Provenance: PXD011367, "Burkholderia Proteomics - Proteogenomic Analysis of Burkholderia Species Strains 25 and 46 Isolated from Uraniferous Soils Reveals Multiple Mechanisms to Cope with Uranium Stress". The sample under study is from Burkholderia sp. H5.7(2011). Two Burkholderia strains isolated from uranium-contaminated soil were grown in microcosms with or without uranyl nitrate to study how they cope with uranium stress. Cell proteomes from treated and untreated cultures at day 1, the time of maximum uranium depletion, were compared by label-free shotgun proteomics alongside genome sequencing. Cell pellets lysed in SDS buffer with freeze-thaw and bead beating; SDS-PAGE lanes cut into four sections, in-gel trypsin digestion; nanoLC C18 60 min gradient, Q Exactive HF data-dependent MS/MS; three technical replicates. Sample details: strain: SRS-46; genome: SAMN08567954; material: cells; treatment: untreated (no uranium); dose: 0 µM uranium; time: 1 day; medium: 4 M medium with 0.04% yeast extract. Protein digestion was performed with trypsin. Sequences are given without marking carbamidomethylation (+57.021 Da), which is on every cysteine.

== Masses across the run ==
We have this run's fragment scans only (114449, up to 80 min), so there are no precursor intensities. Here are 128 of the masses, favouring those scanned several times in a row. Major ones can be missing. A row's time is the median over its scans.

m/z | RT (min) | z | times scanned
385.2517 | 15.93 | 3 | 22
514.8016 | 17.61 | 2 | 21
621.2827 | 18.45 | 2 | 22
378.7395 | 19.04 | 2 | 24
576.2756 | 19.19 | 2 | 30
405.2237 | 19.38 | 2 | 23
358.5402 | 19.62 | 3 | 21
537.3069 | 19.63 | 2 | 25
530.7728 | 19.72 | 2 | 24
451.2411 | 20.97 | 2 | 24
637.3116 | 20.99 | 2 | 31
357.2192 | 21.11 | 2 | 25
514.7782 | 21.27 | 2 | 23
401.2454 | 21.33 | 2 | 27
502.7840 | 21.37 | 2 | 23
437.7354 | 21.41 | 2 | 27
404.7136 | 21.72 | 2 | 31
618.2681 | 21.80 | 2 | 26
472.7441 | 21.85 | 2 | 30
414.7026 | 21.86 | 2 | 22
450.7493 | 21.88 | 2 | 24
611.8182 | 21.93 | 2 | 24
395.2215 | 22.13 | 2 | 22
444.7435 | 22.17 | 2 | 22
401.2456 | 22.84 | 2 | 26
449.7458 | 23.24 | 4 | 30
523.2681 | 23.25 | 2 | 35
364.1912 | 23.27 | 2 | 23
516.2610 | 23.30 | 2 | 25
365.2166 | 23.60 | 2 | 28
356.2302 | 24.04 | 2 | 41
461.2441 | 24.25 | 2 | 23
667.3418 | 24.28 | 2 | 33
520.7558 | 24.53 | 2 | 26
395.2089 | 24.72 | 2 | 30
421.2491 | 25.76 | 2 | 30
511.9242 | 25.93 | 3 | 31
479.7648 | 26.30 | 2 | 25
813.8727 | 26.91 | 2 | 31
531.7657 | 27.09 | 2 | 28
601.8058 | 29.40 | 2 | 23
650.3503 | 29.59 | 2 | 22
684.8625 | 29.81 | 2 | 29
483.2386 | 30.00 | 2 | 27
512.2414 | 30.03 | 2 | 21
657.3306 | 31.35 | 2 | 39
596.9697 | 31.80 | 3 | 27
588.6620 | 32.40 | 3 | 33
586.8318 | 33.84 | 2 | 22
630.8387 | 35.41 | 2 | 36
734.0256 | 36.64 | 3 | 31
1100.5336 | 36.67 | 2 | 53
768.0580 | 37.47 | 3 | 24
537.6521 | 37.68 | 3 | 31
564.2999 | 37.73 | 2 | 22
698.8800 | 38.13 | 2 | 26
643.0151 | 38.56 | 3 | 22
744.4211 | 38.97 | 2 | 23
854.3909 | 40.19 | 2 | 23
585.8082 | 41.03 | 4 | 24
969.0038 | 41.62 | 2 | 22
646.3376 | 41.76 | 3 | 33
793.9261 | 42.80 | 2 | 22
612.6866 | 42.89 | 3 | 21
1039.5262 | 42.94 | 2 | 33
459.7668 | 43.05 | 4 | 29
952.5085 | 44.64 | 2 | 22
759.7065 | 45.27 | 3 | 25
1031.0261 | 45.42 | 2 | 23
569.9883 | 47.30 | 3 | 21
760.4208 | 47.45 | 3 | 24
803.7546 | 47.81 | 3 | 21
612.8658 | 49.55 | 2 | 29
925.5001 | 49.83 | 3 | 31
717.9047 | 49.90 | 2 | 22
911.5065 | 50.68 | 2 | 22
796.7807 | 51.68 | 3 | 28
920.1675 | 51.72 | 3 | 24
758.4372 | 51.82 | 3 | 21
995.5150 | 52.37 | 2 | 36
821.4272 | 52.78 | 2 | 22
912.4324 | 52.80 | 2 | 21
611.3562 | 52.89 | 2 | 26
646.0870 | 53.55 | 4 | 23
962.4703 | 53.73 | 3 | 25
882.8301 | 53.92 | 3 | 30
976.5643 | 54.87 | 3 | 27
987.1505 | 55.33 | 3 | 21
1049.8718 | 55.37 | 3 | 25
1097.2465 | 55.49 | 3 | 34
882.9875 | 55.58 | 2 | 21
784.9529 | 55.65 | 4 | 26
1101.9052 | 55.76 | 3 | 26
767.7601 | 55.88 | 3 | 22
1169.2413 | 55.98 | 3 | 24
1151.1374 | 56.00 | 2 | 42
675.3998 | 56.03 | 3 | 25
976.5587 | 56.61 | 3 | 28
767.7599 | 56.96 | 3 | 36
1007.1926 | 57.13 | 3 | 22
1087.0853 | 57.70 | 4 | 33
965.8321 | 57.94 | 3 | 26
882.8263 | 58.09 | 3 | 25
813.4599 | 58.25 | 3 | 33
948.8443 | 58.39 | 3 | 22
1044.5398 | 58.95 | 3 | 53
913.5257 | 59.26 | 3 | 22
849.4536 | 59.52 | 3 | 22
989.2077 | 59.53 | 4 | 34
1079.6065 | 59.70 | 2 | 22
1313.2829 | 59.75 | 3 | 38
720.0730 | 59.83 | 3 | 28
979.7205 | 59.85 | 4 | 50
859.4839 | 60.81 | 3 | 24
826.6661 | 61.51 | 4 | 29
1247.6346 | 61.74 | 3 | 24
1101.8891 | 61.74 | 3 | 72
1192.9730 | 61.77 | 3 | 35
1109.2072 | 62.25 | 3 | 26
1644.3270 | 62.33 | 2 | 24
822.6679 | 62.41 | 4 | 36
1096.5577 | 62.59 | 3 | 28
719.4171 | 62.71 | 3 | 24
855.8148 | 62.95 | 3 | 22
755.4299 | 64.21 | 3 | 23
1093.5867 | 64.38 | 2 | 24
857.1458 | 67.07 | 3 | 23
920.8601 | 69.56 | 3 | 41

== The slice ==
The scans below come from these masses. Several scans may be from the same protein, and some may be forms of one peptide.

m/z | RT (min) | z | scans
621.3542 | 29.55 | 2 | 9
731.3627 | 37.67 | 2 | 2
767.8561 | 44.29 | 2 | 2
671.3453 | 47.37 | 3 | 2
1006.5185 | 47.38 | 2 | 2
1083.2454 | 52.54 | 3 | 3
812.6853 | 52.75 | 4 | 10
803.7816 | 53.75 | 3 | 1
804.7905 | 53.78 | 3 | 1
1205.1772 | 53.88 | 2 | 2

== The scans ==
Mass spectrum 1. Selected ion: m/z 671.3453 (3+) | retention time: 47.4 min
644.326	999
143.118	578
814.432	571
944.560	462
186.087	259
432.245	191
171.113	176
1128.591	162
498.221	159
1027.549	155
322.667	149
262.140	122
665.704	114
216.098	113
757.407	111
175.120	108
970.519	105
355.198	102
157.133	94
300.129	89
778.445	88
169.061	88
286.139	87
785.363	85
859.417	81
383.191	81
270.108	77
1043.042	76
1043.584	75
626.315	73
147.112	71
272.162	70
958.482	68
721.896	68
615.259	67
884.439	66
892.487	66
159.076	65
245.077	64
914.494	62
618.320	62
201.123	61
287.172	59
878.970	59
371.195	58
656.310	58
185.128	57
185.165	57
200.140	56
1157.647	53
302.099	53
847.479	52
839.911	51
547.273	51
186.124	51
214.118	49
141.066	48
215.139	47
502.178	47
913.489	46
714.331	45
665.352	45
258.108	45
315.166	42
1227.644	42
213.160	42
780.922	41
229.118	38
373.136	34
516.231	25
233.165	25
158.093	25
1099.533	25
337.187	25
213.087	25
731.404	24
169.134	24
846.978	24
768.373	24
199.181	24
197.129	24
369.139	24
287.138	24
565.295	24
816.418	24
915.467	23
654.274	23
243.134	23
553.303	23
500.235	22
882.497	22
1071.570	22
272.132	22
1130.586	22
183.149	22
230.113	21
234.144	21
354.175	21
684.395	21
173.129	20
Match: GIDEGAELVTGGVGLPDGVEK
How sure: very strong
From: a variant or close relative of Aldehyde dehydrogenase family protein (DF015_24985, A0AB74D6G5, Burkholderia ubonensis)
Ions assigned: 147.112 is y1, 432.245 is y4, 547.273 is y5, 644.326 is y6, 322.667 is y6^2, 757.407 is y7, 814.432 is y8, 913.489 is y9, 970.519 is y10, 1027.549 is y11, 1128.591 is y12, 1227.644 is y13, 171.113 is b2, 286.139 is b3, 785.363 is b8, 884.439 is b9, 1099.533 is b12, 626.315 is y6-H2O, 654.274 is b7-H2O, 143.118 is a2, 665.352 is prec-H2O^3, 141.066 is internal-TG-H2O, 159.076 is internal-TG, 173.129 is internal-VT-CO, 185.165 is internal-LV-CO, 201.123 is internal-VT, 213.087 is internal-PD, 213.160 is internal-LV, 214.118 is internal-GGV, 215.139 is internal-EL-CO, 216.098 is internal-TGG, 229.118 is internal-ID, 243.134 is internal-EL, 245.077 is internal-DE, 258.108 is internal-EGA, 270.108 is internal-PDG, 302.099 is internal-DEG, 315.166 is internal-VTGG, 371.195 is internal-GAEL, 373.136 is internal-DEGA, 383.191 is internal-GLPD, 498.221 is internal-PDGVE

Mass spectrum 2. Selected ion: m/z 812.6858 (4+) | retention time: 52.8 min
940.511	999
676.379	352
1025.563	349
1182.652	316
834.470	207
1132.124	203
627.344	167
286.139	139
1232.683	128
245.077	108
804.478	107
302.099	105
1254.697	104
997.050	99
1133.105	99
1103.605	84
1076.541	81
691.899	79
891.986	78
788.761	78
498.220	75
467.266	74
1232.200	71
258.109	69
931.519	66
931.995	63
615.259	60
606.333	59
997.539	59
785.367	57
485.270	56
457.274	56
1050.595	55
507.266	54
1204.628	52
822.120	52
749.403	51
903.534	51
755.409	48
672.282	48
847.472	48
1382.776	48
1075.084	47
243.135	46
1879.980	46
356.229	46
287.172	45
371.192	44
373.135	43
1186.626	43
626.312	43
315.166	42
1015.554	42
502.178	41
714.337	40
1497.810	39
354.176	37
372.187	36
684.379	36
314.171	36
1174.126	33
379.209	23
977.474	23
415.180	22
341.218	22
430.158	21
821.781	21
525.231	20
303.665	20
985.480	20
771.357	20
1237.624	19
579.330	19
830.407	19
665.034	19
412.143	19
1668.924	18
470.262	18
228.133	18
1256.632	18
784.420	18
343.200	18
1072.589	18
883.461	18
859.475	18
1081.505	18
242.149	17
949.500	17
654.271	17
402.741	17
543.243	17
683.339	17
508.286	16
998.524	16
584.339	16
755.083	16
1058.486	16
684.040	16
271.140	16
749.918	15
Against scan 1, the neutral mass is about 1235.70 Da heavier. Recurring here: that scan's b3 and b8. Moved by the same mass, divided by the ion's charge: scan 1's y6^2 to 940.511 (y17^2 here).
Match: GIDEGAELVTGGVGLPDGVEKGFFVKPTVFGR
How sure: very strong
From: a variant or close relative of Aldehyde dehydrogenase family protein (DF015_24985, A0AB74D6G5, Burkholderia ubonensis)
Ions assigned: 379.209 is y3, 579.330 is y5, 676.379 is y6, 804.478 is y7, 402.741 is y7^2, 903.534 is y8, 1050.595 is y9, 1254.697 is y11, 1382.776 is y12, 691.899 is y12^2, 834.470 is y15^2, 891.986 is y16^2, 1879.980 is y17, 940.511 is y17^2, 627.344 is y17^3, 997.050 is y18^2, 665.034 is y18^3, 1025.563 is y19^2, 684.040 is y19^3, 1075.084 is y20^2, 1103.605 is y21^2, 1132.124 is y22^2, 755.083 is y22^3, 1182.652 is y23^2, 788.761 is y23^3, 821.781 is y24^3, 859.475 is y25^3, 286.139 is b3, 415.180 is b4, 543.243 is b6, 672.282 is b7, 785.367 is b8, 985.480 is b10, 883.461 is y16-NH3^2, 931.519 is y17-H2O^2, 931.995 is y17-NH3^2, 1174.126 is y23-NH3^2, 525.231 is b6-H2O, 654.271 is b7-H2O, 1081.505 is b12-H2O, 1237.624 is b14-H2O, 243.135 is internal-EL, 245.077 is internal-DE, 258.109 is internal-EGA, 271.140 is internal-GGVG, 302.099 is internal-DEG, 314.171 is internal-AEL, 315.166 is internal-EKG, 371.192 is internal-GAEL, 373.135 is internal-DEGA, 498.220 is internal-PDGVE, 626.312 is internal-PDGVEK, 684.379 is y19^3 M+1, 822.120 is y24^3 M+1

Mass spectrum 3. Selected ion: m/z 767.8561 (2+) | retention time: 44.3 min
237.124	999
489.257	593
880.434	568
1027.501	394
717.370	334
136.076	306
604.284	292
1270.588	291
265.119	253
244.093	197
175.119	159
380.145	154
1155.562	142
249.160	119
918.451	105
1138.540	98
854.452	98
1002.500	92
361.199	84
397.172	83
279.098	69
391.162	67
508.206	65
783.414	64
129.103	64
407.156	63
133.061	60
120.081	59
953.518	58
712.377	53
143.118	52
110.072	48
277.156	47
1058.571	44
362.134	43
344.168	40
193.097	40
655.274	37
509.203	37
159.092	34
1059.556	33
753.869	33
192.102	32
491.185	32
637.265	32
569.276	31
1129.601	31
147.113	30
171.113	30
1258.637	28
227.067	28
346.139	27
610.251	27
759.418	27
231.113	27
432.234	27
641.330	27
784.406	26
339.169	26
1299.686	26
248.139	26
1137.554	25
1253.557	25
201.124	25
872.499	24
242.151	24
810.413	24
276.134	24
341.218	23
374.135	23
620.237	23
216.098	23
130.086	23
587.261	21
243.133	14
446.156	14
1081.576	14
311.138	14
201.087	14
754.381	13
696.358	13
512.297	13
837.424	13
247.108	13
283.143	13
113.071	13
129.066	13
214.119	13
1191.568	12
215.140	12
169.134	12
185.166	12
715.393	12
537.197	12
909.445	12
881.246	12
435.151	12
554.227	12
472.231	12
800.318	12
Match: TYDQFYIDGAWR
How sure: very strong
From: Aldehyde dehydrogenase family protein (DF015_24985, A0AB74D6G5, Burkholderia ubonensis)
Ions assigned: 175.119 is y1, 361.199 is y2, 432.234 is y3, 489.257 is y4, 604.284 is y5, 717.370 is y6, 880.434 is y7, 1027.501 is y8, 1155.562 is y9, 1270.588 is y10, 265.119 is b2, 380.145 is b3, 508.206 is b4, 655.274 is b5, 344.168 is y2-NH3, 472.231 is y4-NH3, 587.261 is y5-NH3, 1137.554 is y9-H2O, 1138.540 is y9-NH3, 569.276 is y9-H2O^2, 1253.557 is y10-NH3, 247.108 is b2-H2O, 362.134 is b3-H2O, 637.265 is b5-H2O, 237.124 is a2, 129.066 is internal-GA, 216.098 is internal-DQ-CO, 244.093 is internal-DQ, 248.139 is internal-QF-CO, 249.160 is internal-YI-CO, 276.134 is internal-QF, 277.156 is internal-YI, 279.098 is internal-YD, 283.143 is internal-FY-CO, 311.138 is internal-FY, 391.162 is internal-DQF, 407.156 is internal-YDQ, 554.227 is internal-YDQF, 120.081 is imm(F), 136.076 is imm(Y), 159.092 is imm(W)

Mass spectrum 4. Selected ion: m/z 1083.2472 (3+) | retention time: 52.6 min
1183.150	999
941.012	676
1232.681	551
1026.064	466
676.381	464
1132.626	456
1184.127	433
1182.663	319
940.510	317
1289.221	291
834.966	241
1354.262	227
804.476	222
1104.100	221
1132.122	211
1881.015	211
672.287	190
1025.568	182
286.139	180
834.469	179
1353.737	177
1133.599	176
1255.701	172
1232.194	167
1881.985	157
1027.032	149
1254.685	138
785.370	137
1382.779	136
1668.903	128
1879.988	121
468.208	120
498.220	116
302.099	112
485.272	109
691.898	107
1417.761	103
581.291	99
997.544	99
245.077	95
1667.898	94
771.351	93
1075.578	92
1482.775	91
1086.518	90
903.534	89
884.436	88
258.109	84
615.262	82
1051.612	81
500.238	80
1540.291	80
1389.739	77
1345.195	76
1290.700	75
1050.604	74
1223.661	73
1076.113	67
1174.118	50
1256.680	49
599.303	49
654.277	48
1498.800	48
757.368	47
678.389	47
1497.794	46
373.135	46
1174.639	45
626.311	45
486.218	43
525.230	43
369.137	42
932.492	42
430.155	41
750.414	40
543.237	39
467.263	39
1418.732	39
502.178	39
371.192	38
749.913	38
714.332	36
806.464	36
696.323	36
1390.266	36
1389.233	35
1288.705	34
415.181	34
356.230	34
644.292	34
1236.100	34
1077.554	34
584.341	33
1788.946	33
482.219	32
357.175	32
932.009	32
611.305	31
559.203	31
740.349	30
The same neutral mass as scan 2, at another charge and at about the same time. Recurring here: scan 2's y11, y12, y12^2, y15^2, y17, y17^2, y19^2 and y22^2.
Match: GIDEGAELVTGGVGLPDGVEKGFFVKPTVFGR
How sure: very strong
From: a variant or close relative of Aldehyde dehydrogenase family protein (DF015_24985, A0AB74D6G5, Burkholderia ubonensis)
Ions assigned: 676.381 is y6, 804.476 is y7, 903.534 is y8, 1050.604 is y9, 1254.685 is y11, 1382.779 is y12, 691.898 is y12^2, 1667.898 is y15, 834.469 is y15^2, 1879.988 is y17, 940.510 is y17^2, 1025.568 is y19^2, 1132.122 is y22^2, 1232.194 is y24^2, 1288.705 is y25^2, 286.139 is b3, 415.181 is b4, 543.237 is b6, 672.287 is b7, 785.370 is b8, 884.436 is b9, 932.009 is y17-NH3^2, 1174.118 is y23-NH3^2, 1223.661 is y24-NH3^2, 525.230 is b6-H2O, 654.277 is b7-H2O, 644.292 is a7, 757.368 is a8, 1077.554 is prec-NH3^3, 258.109 is internal-EGA, 302.099 is internal-DEG, 371.192 is internal-GAEL, 373.135 is internal-DEGA, 498.220 is internal-PDGVE, 626.311 is internal-PDGVEK, 834.966 is y15^2 M+1, 941.012 is y17^2 M+1, 1051.612 is y9 M+1, 1132.626 is y22^2 M+1, 1668.903 is y15 M+1

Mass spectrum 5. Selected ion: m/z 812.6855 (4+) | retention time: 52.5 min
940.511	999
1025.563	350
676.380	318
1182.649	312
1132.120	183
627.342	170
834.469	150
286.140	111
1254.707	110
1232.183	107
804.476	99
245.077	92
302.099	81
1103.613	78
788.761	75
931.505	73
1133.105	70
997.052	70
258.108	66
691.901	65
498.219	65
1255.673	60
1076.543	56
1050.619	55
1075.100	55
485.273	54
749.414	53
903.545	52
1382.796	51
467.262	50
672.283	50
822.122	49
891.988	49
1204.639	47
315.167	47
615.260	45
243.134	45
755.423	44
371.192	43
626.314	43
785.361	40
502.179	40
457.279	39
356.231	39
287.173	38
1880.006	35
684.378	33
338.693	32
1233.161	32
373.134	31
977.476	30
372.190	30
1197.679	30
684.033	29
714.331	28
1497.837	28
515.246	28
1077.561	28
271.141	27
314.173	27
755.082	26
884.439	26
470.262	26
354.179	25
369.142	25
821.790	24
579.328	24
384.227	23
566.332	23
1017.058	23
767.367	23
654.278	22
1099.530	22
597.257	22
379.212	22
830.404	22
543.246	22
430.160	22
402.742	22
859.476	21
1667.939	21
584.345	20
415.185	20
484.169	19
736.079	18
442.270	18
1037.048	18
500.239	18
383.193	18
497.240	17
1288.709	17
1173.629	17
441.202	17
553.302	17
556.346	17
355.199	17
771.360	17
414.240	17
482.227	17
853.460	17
Same precursor as scan 2 and at about the same time. The peaks in common include that scan's y20^2, y21^2, y22^2, y22^3, y23^2, y23^3, y24^3 and y25^3.
Match: GIDEGAELVTGGVGLPDGVEKGFFVKPTVFGR
How sure: very strong
From: a variant or close relative of Aldehyde dehydrogenase family protein (DF015_24985, A0AB74D6G5, Burkholderia ubonensis)
Ions assigned: 379.212 is y3, 579.328 is y5, 676.380 is y6, 338.693 is y6^2, 804.476 is y7, 402.742 is y7^2, 903.545 is y8, 1050.619 is y9, 1197.679 is y10, 1254.707 is y11, 1382.796 is y12, 691.901 is y12^2, 1667.939 is y15, 834.469 is y15^2, 891.988 is y16^2, 1880.006 is y17, 940.511 is y17^2, 627.342 is y17^3, 997.052 is y18^2, 1025.563 is y19^2, 684.033 is y19^3, 1075.100 is y20^2, 1103.613 is y21^2, 736.079 is y21^3, 1132.120 is y22^2, 755.082 is y22^3, 1182.649 is y23^2, 788.761 is y23^3, 1232.183 is y24^2, 821.790 is y24^3, 1288.709 is y25^2, 859.476 is y25^3, 286.140 is b3, 415.185 is b4, 543.246 is b6, 672.283 is b7, 785.361 is b8, 884.439 is b9, 1099.530 is b12, 931.505 is y17-H2O^2, 1017.058 is y19-NH3^2, 1173.629 is y23-H2O^2, 654.278 is b7-H2O, 767.367 is b8-H2O, 515.246 is a6, 243.134 is internal-EL, 245.077 is internal-DE, 258.108 is internal-EGA, 271.141 is internal-GGVG, 302.099 is internal-DEG, 314.173 is internal-AEL, 315.167 is internal-EKG, 371.192 is internal-GAEL, 373.134 is internal-DEGA, 383.193 is internal-GLPD, 414.240 is internal-GVEK, 498.219 is internal-PDGVE, 626.314 is internal-PDGVEK, 755.423 is y22^3 M+1, 822.122 is y24^3 M+1

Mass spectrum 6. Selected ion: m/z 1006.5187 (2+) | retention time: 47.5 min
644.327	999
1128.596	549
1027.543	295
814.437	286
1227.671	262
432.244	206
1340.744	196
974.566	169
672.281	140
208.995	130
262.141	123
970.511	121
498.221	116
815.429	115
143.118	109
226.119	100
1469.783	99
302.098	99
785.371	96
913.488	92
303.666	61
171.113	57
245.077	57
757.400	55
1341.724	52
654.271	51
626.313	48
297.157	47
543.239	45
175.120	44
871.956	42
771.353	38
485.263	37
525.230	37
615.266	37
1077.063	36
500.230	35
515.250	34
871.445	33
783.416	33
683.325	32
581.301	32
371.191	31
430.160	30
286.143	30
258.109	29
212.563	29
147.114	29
The same neutral mass as scan 1, at another charge and at about the same time. Shared peaks include that scan's y6, y7, y8, y9, y10, y11, y12 and y13.
Match: GIDEGAELVTGGVGLPDGVEK
How sure: very strong
From: a variant or close relative of Aldehyde dehydrogenase family protein (DF015_24985, A0AB74D6G5, Burkholderia ubonensis)
Ions assigned: 147.114 is y1, 432.244 is y4, 644.327 is y6, 757.400 is y7, 814.437 is y8, 913.488 is y9, 970.511 is y10, 1027.543 is y11, 1128.596 is y12, 1227.671 is y13, 1340.744 is y14, 1469.783 is y15, 171.113 is b2, 286.143 is b3, 543.239 is b6, 672.281 is b7, 785.371 is b8, 626.313 is y6-H2O, 525.230 is b6-H2O, 654.271 is b7-H2O, 143.118 is a2, 515.250 is a6, 245.077 is internal-DE, 258.109 is internal-EGA, 302.098 is internal-DEG, 371.191 is internal-GAEL, 498.221 is internal-PDGVE

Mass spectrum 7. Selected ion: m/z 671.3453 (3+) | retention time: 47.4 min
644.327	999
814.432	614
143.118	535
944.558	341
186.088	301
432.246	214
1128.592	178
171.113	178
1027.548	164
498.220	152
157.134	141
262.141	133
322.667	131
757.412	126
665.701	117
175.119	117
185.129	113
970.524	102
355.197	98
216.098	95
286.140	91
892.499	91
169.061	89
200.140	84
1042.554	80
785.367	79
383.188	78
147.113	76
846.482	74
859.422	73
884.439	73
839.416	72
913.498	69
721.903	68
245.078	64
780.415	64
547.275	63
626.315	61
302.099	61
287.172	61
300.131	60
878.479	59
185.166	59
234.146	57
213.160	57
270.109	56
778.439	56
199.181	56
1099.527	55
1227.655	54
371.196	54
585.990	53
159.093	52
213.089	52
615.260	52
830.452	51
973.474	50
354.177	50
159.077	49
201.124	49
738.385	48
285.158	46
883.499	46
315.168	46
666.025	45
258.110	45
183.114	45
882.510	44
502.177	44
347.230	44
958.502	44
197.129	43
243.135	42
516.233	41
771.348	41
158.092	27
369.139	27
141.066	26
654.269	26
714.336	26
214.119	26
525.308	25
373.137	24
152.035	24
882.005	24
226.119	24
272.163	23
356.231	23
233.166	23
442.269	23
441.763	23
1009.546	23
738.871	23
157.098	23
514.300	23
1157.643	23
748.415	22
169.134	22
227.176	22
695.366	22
Same precursor as scan 1 and at about the same time. The peaks in common include scan 1's y6^2, y7, y8, y9, y10, y11, y12 and y13.
Match: GIDEGAELVTGGVGLPDGVEK
How sure: very strong
From: a variant or close relative of Aldehyde dehydrogenase family protein (DF015_24985, A0AB74D6G5, Burkholderia ubonensis)
Ions assigned: 147.113 is y1, 432.246 is y4, 547.275 is y5, 644.327 is y6, 322.667 is y6^2, 757.412 is y7, 814.432 is y8, 913.498 is y9, 970.524 is y10, 1027.548 is y11, 1128.592 is y12, 1227.655 is y13, 171.113 is b2, 286.140 is b3, 785.367 is b8, 884.439 is b9, 1099.527 is b12, 626.315 is y6-H2O, 654.269 is b7-H2O, 143.118 is a2, 141.066 is internal-TG-H2O, 157.098 is internal-GV, 159.077 is internal-TG, 183.114 is internal-VT-H2O, 185.166 is internal-LV-CO, 201.124 is internal-VT, 213.089 is internal-PD, 213.160 is internal-LV, 214.119 is internal-GGV, 216.098 is internal-TGG, 243.135 is internal-EL, 245.078 is internal-DE, 258.110 is internal-EGA, 270.109 is internal-PDG, 302.099 is internal-DEG, 315.168 is internal-VTGG, 371.196 is internal-GAEL, 373.137 is internal-DEGA, 498.220 is internal-PDGVE

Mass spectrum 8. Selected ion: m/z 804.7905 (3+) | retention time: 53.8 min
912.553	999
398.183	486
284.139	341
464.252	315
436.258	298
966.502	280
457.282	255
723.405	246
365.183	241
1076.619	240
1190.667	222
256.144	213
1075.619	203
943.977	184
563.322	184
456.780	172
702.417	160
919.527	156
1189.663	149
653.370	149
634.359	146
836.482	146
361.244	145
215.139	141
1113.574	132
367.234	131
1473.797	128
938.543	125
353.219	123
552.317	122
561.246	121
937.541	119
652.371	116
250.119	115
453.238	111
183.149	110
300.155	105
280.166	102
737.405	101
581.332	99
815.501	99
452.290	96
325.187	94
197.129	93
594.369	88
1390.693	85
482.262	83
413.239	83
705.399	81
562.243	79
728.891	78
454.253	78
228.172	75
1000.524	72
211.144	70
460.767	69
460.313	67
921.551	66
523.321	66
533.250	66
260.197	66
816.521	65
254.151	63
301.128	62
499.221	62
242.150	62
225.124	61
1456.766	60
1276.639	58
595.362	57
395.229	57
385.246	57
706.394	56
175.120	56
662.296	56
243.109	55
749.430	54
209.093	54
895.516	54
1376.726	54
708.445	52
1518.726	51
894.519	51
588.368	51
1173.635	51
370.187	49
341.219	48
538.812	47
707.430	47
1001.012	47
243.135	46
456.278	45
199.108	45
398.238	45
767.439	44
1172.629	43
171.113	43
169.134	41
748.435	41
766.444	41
Match: EPVGVVAAITPWNYPLNQVTLK as its M+3 isotope
How sure: strong
Not ruled out: EPVGVVAAITPWN[Deamidated]YPLNQVTLK as its M+2 isotope (very weak)
The extra dalton could be deamidation or an isotope peak.
From: a variant or close relative of Aldehyde dehydrogenase family protein (DF015_24985, A0AB74D6G5, Burkholderia ubonensis)
Ions assigned (best match): 260.197 is y2, 361.244 is y3, 460.313 is y4, 588.368 is y5, 702.417 is y6, 815.501 is y7, 912.553 is y8, 456.780 is y8^2, 1075.619 is y9, 1189.663 is y10, 482.262 is b5, 581.332 is b6, 652.371 is b7, 723.405 is b8, 836.482 is b9, 937.541 is b10, 895.516 is y8-NH3, 1172.629 is y10-NH3, 209.093 is b2-H2O, 365.183 is b4-H2O, 464.252 is b5-H2O, 563.322 is b6-H2O, 634.359 is b7-H2O, 705.399 is b8-H2O, 919.527 is b10-H2O, 199.108 is a2, 242.150 is internal-VAA, 254.151 is internal-PVG, 325.187 is internal-PLN, 341.219 is internal-VVAA, 353.219 is internal-PVGV, 398.183 is internal-PWN, 452.290 is internal-PVGVV, 523.321 is internal-PVGVVA, 552.317 is internal-PLNQV, 561.246 is internal-PWNY, 457.282 is y8^2 M+1, 653.370 is b7 M+1, 938.543 is b10 M+1, 1076.619 is y9 M+1, 1173.635 is y10-NH3 M+1, 1190.667 is y10 M+1

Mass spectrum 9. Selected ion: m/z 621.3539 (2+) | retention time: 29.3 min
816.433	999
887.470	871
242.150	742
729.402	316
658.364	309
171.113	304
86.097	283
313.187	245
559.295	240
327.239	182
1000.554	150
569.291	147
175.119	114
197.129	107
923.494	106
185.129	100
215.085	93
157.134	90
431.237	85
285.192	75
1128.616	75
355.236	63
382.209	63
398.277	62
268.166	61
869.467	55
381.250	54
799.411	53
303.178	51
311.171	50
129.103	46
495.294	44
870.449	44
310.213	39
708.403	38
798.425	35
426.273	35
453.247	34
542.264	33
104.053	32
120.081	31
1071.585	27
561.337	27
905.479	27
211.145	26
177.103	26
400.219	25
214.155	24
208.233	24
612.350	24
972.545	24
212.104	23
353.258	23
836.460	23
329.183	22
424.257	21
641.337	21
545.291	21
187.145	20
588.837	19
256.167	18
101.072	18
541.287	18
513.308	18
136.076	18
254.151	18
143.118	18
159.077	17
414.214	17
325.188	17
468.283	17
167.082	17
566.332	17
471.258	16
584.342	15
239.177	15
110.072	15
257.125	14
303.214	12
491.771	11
Match: LGALASAVQQQR
How sure: very strong
From: a variant or close relative of Aldehyde dehydrogenase family protein (DF015_24985, A0AB74D6G5, Burkholderia ubonensis)
Ions assigned: 175.119 is y1, 303.178 is y2, 431.237 is y3, 559.295 is y4, 658.364 is y5, 729.402 is y6, 816.433 is y7, 887.470 is y8, 1000.554 is y9, 1071.585 is y10, 1128.616 is y11, 171.113 is b2, 242.150 is b3, 355.236 is b4, 426.273 is b5, 513.308 is b6, 584.342 is b7, 414.214 is y3-NH3, 541.287 is y4-H2O, 542.264 is y4-NH3, 641.337 is y5-NH3, 798.425 is y7-H2O, 799.411 is y7-NH3, 869.467 is y8-H2O, 870.449 is y8-NH3, 491.771 is y9-H2O^2, 495.294 is b6-H2O, 566.332 is b7-H2O, 143.118 is a2, 214.155 is a3, 327.239 is a4, 398.277 is a5, 612.350 is prec-H2O^2, 157.134 is internal-AL-CO, 159.077 is internal-AS, 185.129 is internal-AL, 256.167 is internal-ALA, 257.125 is internal-QQ, 313.187 is internal-GALA, 329.183 is internal-ASAV, 86.097 is imm(L/I), 101.072 is imm(Q)

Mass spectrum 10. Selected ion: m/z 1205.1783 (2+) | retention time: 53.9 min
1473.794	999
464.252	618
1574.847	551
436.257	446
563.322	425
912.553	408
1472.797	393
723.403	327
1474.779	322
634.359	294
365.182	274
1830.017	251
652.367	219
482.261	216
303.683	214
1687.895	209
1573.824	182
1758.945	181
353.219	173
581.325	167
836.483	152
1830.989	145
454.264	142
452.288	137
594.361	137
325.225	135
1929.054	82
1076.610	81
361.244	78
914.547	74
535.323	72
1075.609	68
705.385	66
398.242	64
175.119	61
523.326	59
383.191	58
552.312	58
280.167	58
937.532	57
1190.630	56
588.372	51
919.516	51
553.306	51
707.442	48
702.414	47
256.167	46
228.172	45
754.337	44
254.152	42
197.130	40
Match: EPVGVVAAITPWNYPLNQVTLK
How sure: strong
From: a variant or close relative of Aldehyde dehydrogenase family protein (DF015_24985, A0AB74D6G5, Burkholderia ubonensis)
Ions assigned: 361.244 is y3, 588.372 is y5, 702.414 is y6, 912.553 is y8, 1075.609 is y9, 1472.797 is y12, 1573.824 is y13, 383.191 is b4, 482.261 is b5, 581.325 is b6, 652.367 is b7, 723.403 is b8, 836.483 is b9, 937.532 is b10, 365.182 is b4-H2O, 464.252 is b5-H2O, 563.322 is b6-H2O, 634.359 is b7-H2O, 705.385 is b8-H2O, 919.516 is b10-H2O, 454.264 is a5, 197.130 is internal-PV, 254.152 is internal-PVG, 256.167 is internal-VGV, 353.219 is internal-PVGV, 452.288 is internal-PVGVV, 523.326 is internal-PVGVVA, 552.312 is internal-PLNQV, 1076.610 is y9 M+1

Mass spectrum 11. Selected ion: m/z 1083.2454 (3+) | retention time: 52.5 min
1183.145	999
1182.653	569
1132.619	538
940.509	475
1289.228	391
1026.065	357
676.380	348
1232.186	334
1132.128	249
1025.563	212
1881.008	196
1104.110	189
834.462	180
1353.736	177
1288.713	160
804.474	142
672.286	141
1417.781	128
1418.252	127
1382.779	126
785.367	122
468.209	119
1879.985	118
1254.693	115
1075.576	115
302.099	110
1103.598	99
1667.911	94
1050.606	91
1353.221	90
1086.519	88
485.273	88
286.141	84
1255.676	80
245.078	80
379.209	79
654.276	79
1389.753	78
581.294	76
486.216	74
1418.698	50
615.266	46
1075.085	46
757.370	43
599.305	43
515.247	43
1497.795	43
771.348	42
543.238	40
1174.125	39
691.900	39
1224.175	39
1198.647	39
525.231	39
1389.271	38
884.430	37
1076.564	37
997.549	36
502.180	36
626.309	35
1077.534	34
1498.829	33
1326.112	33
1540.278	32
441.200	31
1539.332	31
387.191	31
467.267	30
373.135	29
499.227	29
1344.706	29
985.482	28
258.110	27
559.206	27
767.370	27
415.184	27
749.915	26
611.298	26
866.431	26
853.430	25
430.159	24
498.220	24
The same neutral mass as scan 2, at another charge and at about the same time. The peaks in common include that scan's y15^2, y17, y17^2, y19^2, y20^2, y21^2, y22^2 and y23^2.
Match: GIDEGAELVTGGVGLPDGVEKGFFVKPTVFGR
How sure: very strong
From: a variant or close relative of Aldehyde dehydrogenase family protein (DF015_24985, A0AB74D6G5, Burkholderia ubonensis)
Ions assigned: 379.209 is y3, 676.380 is y6, 804.474 is y7, 1050.606 is y9, 1254.693 is y11, 1382.779 is y12, 691.900 is y12^2, 1667.911 is y15, 834.462 is y15^2, 1879.985 is y17, 940.509 is y17^2, 1025.563 is y19^2, 1075.085 is y20^2, 1103.598 is y21^2, 1132.128 is y22^2, 1182.653 is y23^2, 1232.186 is y24^2, 1288.713 is y25^2, 1353.221 is y26^2, 286.141 is b3, 415.184 is b4, 543.238 is b6, 672.286 is b7, 785.367 is b8, 884.430 is b9, 985.482 is b10, 1174.125 is y23-NH3^2, 1344.706 is y26-NH3^2, 525.231 is b6-H2O, 654.276 is b7-H2O, 767.370 is b8-H2O, 866.431 is b9-H2O, 515.247 is a6, 757.370 is a8, 245.078 is internal-DE, 258.110 is internal-EGA, 302.099 is internal-DEG, 373.135 is internal-DEGA, 498.220 is internal-PDGVE, 1026.065 is y19^2 M+1, 1183.145 is y23^2 M+1

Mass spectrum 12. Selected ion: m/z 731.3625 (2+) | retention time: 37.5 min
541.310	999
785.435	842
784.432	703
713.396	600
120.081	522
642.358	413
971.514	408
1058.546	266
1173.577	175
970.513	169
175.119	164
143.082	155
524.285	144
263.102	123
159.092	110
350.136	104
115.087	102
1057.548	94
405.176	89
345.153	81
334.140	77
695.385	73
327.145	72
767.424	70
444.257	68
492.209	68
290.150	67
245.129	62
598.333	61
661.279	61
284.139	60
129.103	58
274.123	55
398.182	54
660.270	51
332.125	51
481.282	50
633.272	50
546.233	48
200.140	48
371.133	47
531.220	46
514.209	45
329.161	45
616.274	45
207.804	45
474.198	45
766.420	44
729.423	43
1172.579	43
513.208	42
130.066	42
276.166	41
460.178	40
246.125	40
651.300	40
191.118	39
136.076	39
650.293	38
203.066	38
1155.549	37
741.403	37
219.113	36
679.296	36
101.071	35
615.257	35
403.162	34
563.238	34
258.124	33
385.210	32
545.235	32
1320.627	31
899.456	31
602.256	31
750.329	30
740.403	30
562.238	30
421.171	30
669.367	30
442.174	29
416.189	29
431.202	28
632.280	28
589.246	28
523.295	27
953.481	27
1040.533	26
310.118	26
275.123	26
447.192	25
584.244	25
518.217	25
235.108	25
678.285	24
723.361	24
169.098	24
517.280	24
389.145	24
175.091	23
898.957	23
Match: AAFDSWAATPPATR
How sure: very strong
From: a variant or close relative of Aldehyde dehydrogenase family protein (DF015_24985, A0AB74D6G5, Burkholderia ubonensis)
Ions assigned: 175.119 is y1, 276.166 is y2, 444.257 is y4, 541.310 is y5, 642.358 is y6, 713.396 is y7, 784.432 is y8, 970.513 is y9, 1057.548 is y10, 1172.579 is y11, 143.082 is b2, 290.150 is b3, 405.176 is b4, 492.209 is b5, 678.285 is b6, 523.295 is y5-H2O, 524.285 is y5-NH3, 695.385 is y7-H2O, 766.420 is y8-H2O, 953.481 is y9-NH3, 1155.549 is y11-NH3, 474.198 is b5-H2O, 115.087 is a2, 650.293 is a6, 169.098 is internal-PA, 191.118 is internal-AF-CO, 203.066 is internal-DS, 219.113 is internal-AF, 235.108 is internal-FD-CO, 258.124 is internal-WA, 263.102 is internal-FD, 327.145 is internal-SWA-H2O, 329.161 is internal-WAA, 332.125 is internal-FDS-H2O, 334.140 is internal-AFD, 345.153 is internal-SWA, 350.136 is internal-FDS, 371.133 is internal-DSW-H2O, 389.145 is internal-DSW, 421.171 is internal-AFDS, 120.081 is imm(F), 159.092 is imm(W)

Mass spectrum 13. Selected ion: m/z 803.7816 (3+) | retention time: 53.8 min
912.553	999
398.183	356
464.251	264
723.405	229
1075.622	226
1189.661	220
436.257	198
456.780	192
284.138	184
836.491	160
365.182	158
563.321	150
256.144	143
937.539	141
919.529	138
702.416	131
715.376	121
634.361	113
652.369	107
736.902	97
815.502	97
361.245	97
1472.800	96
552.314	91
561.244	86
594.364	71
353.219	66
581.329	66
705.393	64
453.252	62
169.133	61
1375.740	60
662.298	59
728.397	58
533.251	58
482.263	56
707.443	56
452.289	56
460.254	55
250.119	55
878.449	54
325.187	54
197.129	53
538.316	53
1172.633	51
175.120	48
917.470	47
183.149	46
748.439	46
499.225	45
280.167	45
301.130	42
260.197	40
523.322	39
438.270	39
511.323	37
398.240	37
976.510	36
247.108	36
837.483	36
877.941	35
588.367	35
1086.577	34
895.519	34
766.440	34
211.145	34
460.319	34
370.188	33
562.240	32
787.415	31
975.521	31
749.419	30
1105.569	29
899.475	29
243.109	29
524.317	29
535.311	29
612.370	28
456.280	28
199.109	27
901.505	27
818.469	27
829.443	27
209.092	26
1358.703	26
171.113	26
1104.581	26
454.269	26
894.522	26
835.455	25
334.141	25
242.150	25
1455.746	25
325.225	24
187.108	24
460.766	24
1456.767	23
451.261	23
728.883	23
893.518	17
Same neutral mass as scan 10, in a different charge state and at about the same time. The peaks in common include scan 10's b9, b10, y3, y5, y6, y8, y9 and y12.
Match: EPVGVVAAITPWNYPLNQVTLK
How sure: very strong
From: a variant or close relative of Aldehyde dehydrogenase family protein (DF015_24985, A0AB74D6G5, Burkholderia ubonensis)
Ions assigned: 260.197 is y2, 361.245 is y3, 460.319 is y4, 588.367 is y5, 702.416 is y6, 815.502 is y7, 912.553 is y8, 456.780 is y8^2, 1075.622 is y9, 538.316 is y9^2, 1189.661 is y10, 1375.740 is y11, 1472.800 is y12, 736.902 is y12^2, 787.415 is y13^2, 482.263 is b5, 581.329 is b6, 652.369 is b7, 723.405 is b8, 836.491 is b9, 937.539 is b10, 895.519 is y8-NH3, 1172.633 is y10-NH3, 1358.703 is y11-NH3, 835.455 is y14-NH3^2, 209.092 is b2-H2O, 365.182 is b4-H2O, 464.251 is b5-H2O, 563.321 is b6-H2O, 634.361 is b7-H2O, 705.393 is b8-H2O, 919.529 is b10-H2O, 199.109 is a2, 454.269 is a5, 169.133 is internal-PV-CO, 171.113 is internal-VA, 183.149 is internal-PL-CO, 197.129 is internal-PV, 211.145 is internal-PL, 242.150 is internal-VAA, 243.109 is internal-NQ, 256.144 is internal-PW-CO, 284.138 is internal-PW, 301.130 is internal-WN, 325.187 is internal-PLN, 353.219 is internal-PVGV, 398.183 is internal-PWN, 452.289 is internal-PVGVV, 523.322 is internal-PVGVVA, 552.314 is internal-PLNQV, 561.244 is internal-PWNY

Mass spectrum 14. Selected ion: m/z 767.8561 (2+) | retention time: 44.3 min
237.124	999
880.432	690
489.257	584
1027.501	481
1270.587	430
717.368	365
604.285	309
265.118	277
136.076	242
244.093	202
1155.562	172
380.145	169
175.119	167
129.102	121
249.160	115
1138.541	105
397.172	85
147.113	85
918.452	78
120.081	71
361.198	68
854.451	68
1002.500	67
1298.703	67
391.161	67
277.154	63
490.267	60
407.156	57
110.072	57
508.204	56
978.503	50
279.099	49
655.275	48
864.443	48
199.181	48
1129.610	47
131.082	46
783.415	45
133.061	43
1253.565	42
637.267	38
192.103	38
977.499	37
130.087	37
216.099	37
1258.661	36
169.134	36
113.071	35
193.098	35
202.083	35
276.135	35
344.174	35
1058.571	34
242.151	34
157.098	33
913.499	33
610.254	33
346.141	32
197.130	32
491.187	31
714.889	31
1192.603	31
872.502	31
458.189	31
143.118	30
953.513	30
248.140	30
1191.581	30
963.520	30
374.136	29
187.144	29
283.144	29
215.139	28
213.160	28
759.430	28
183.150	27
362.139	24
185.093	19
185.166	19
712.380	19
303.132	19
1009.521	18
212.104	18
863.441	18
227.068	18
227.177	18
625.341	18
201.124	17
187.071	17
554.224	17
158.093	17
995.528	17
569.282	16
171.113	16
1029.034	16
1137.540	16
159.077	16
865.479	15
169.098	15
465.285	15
Same precursor as scan 3 and at about the same time. The peaks in common include scan 3's y2, y4, y5, y6, y7, y8, y9 and y10.
Match: TYDQFYIDGAWR
How sure: very strong
From: Aldehyde dehydrogenase family protein (DF015_24985, A0AB74D6G5, Burkholderia ubonensis)
Ions assigned: 175.119 is y1, 361.198 is y2, 489.257 is y4, 604.285 is y5, 717.368 is y6, 880.432 is y7, 1027.501 is y8, 1155.562 is y9, 1270.587 is y10, 265.118 is b2, 380.145 is b3, 508.204 is b4, 655.275 is b5, 158.093 is y1-NH3, 344.174 is y2-NH3, 1137.540 is y9-H2O, 1138.541 is y9-NH3, 569.282 is y9-H2O^2, 1253.565 is y10-NH3, 637.267 is b5-H2O, 237.124 is a2, 216.099 is internal-DQ-CO, 244.093 is internal-DQ, 248.140 is internal-QF-CO, 249.160 is internal-YI-CO, 276.135 is internal-QF, 277.154 is internal-YI, 279.099 is internal-YD, 391.161 is internal-DQF, 407.156 is internal-YDQ, 554.224 is internal-YDQF, 120.081 is imm(F), 136.076 is imm(Y)

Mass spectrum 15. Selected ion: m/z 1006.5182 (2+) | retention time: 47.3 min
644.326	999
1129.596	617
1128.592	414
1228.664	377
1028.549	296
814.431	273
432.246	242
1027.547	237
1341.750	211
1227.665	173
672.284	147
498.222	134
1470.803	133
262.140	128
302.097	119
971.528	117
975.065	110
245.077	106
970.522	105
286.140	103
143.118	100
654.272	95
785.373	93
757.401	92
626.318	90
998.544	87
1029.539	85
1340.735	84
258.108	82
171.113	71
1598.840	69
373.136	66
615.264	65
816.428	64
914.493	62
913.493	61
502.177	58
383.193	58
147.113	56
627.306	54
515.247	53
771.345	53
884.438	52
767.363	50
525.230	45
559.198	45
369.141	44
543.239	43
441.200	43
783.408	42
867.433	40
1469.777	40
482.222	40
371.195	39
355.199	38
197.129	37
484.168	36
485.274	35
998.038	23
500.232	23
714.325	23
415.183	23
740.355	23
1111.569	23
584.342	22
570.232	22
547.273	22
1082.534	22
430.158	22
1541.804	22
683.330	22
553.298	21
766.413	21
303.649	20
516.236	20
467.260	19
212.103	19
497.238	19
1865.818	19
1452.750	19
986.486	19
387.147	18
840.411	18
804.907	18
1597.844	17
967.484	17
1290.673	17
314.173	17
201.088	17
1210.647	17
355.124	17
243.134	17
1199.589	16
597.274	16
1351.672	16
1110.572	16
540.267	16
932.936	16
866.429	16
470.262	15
The same precursor as scan 6 and at about the same time. Recurring here: that scan's y8, y9, y10, y11, y12, y13, y14 and y15.
Match: GIDEGAELVTGGVGLPDGVEK
How sure: very strong
From: a variant or close relative of Aldehyde dehydrogenase family protein (DF015_24985, A0AB74D6G5, Burkholderia ubonensis)
Ions assigned: 147.113 is y1, 432.246 is y4, 547.273 is y5, 644.326 is y6, 814.431 is y8, 913.493 is y9, 970.522 is y10, 1027.547 is y11, 1128.592 is y12, 1227.665 is y13, 1340.735 is y14, 1469.777 is y15, 1597.844 is y17, 171.113 is b2, 286.140 is b3, 415.183 is b4, 543.239 is b6, 672.284 is b7, 785.373 is b8, 884.438 is b9, 626.318 is y6-H2O, 1110.572 is y12-H2O, 1111.569 is y12-NH3, 1452.750 is y15-NH3, 525.230 is b6-H2O, 654.272 is b7-H2O, 767.363 is b8-H2O, 866.429 is b9-H2O, 143.118 is a2, 515.247 is a6, 201.088 is internal-AE, 243.134 is internal-EL, 245.077 is internal-DE, 258.108 is internal-EGA, 302.097 is internal-DEG, 314.173 is internal-AEL, 371.195 is internal-GAEL, 373.136 is internal-DEGA, 383.193 is internal-GLPD, 498.222 is internal-PDGVE, 914.493 is y9 M+1, 971.528 is y10 M+1, 1028.549 is y11 M+1

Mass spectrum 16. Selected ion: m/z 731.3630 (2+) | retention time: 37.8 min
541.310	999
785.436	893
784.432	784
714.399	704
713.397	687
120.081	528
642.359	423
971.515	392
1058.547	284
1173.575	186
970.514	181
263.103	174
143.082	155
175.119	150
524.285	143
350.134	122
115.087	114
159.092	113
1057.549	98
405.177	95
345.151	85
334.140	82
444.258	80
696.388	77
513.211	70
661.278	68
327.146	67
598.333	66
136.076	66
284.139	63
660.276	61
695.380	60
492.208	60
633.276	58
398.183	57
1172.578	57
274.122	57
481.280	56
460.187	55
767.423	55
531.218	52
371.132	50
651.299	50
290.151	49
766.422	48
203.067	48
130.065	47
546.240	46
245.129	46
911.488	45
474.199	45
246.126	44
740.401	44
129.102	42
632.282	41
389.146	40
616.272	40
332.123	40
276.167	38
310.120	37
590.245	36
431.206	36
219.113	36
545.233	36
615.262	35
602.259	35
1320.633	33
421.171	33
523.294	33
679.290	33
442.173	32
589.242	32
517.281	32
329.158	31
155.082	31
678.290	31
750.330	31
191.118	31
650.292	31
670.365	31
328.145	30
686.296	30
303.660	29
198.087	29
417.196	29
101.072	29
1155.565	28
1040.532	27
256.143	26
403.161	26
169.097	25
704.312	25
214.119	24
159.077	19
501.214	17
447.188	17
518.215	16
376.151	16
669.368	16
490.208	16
The same precursor as scan 12 and at about the same time. Shared peaks include scan 12's y4, y5, y6, y7, y8, y9, y10 and y11.
Match: AAFDSWAATPPATR
How sure: very strong
From: a variant or close relative of Aldehyde dehydrogenase family protein (DF015_24985, A0AB74D6G5, Burkholderia ubonensis)
Ions assigned: 175.119 is y1, 276.167 is y2, 444.258 is y4, 541.310 is y5, 642.359 is y6, 713.397 is y7, 784.432 is y8, 970.514 is y9, 1057.549 is y10, 1172.578 is y11, 143.082 is b2, 290.151 is b3, 405.177 is b4, 492.208 is b5, 678.290 is b6, 524.285 is y5-NH3, 695.380 is y7-H2O, 766.422 is y8-H2O, 474.199 is b5-H2O, 660.276 is b6-H2O, 115.087 is a2, 650.292 is a6, 169.097 is internal-PA, 191.118 is internal-AF-CO, 203.067 is internal-DS, 219.113 is internal-AF, 246.126 is internal-SW-CO, 263.103 is internal-FD, 274.122 is internal-SW, 332.123 is internal-FDS-H2O, 334.140 is internal-AFD, 350.134 is internal-FDS, 389.146 is internal-DSW, 421.171 is internal-AFDS, 460.187 is internal-DSWA, 120.081 is imm(F), 159.092 is imm(W)

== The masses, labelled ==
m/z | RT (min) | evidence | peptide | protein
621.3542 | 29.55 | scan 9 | LGALASAVQQQR | a variant or close relative of Aldehyde dehydrogenase family protein (A0AB74D6G5)
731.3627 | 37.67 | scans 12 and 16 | AAFDSWAATPPATR | a variant or close relative of Aldehyde dehydrogenase family protein (A0AB74D6G5)
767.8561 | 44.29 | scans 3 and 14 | TYDQFYIDGAWR | Aldehyde dehydrogenase family protein (A0AB74D6G5)
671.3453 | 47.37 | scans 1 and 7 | GIDEGAELVTGGVGLPDGVEK | a variant or close relative of Aldehyde dehydrogenase family protein (A0AB74D6G5)
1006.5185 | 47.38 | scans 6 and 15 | GIDEGAELVTGGVGLPDGVEK | a variant or close relative of Aldehyde dehydrogenase family protein (A0AB74D6G5)
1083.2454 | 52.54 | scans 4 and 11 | GIDEGAELVTGGVGLPDGVEKGFFVKPTVFGR | a variant or close relative of Aldehyde dehydrogenase family protein (A0AB74D6G5)
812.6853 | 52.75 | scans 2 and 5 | GIDEGAELVTGGVGLPDGVEKGFFVKPTVFGR | a variant or close relative of Aldehyde dehydrogenase family protein (A0AB74D6G5)
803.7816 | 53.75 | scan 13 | EPVGVVAAITPWNYPLNQVTLK | a variant or close relative of Aldehyde dehydrogenase family protein (A0AB74D6G5)
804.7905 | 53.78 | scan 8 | EPVGVVAAITPWNYPLNQVTLK as its M+3 isotope | a variant or close relative of Aldehyde dehydrogenase family protein (A0AB74D6G5)
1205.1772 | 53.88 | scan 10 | EPVGVVAAITPWNYPLNQVTLK | a variant or close relative of Aldehyde dehydrogenase family protein (A0AB74D6G5)

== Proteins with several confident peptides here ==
- Scans 1, 2, 3, 4, 5, 6, 7, 8, 9, 10, 11, 12, 13, 14, 15 and 16: 6 peptides of Aldehyde dehydrogenase family protein (DF015_24985, A0AB74D6G5, Burkholderia ubonensis) or of its close relatives.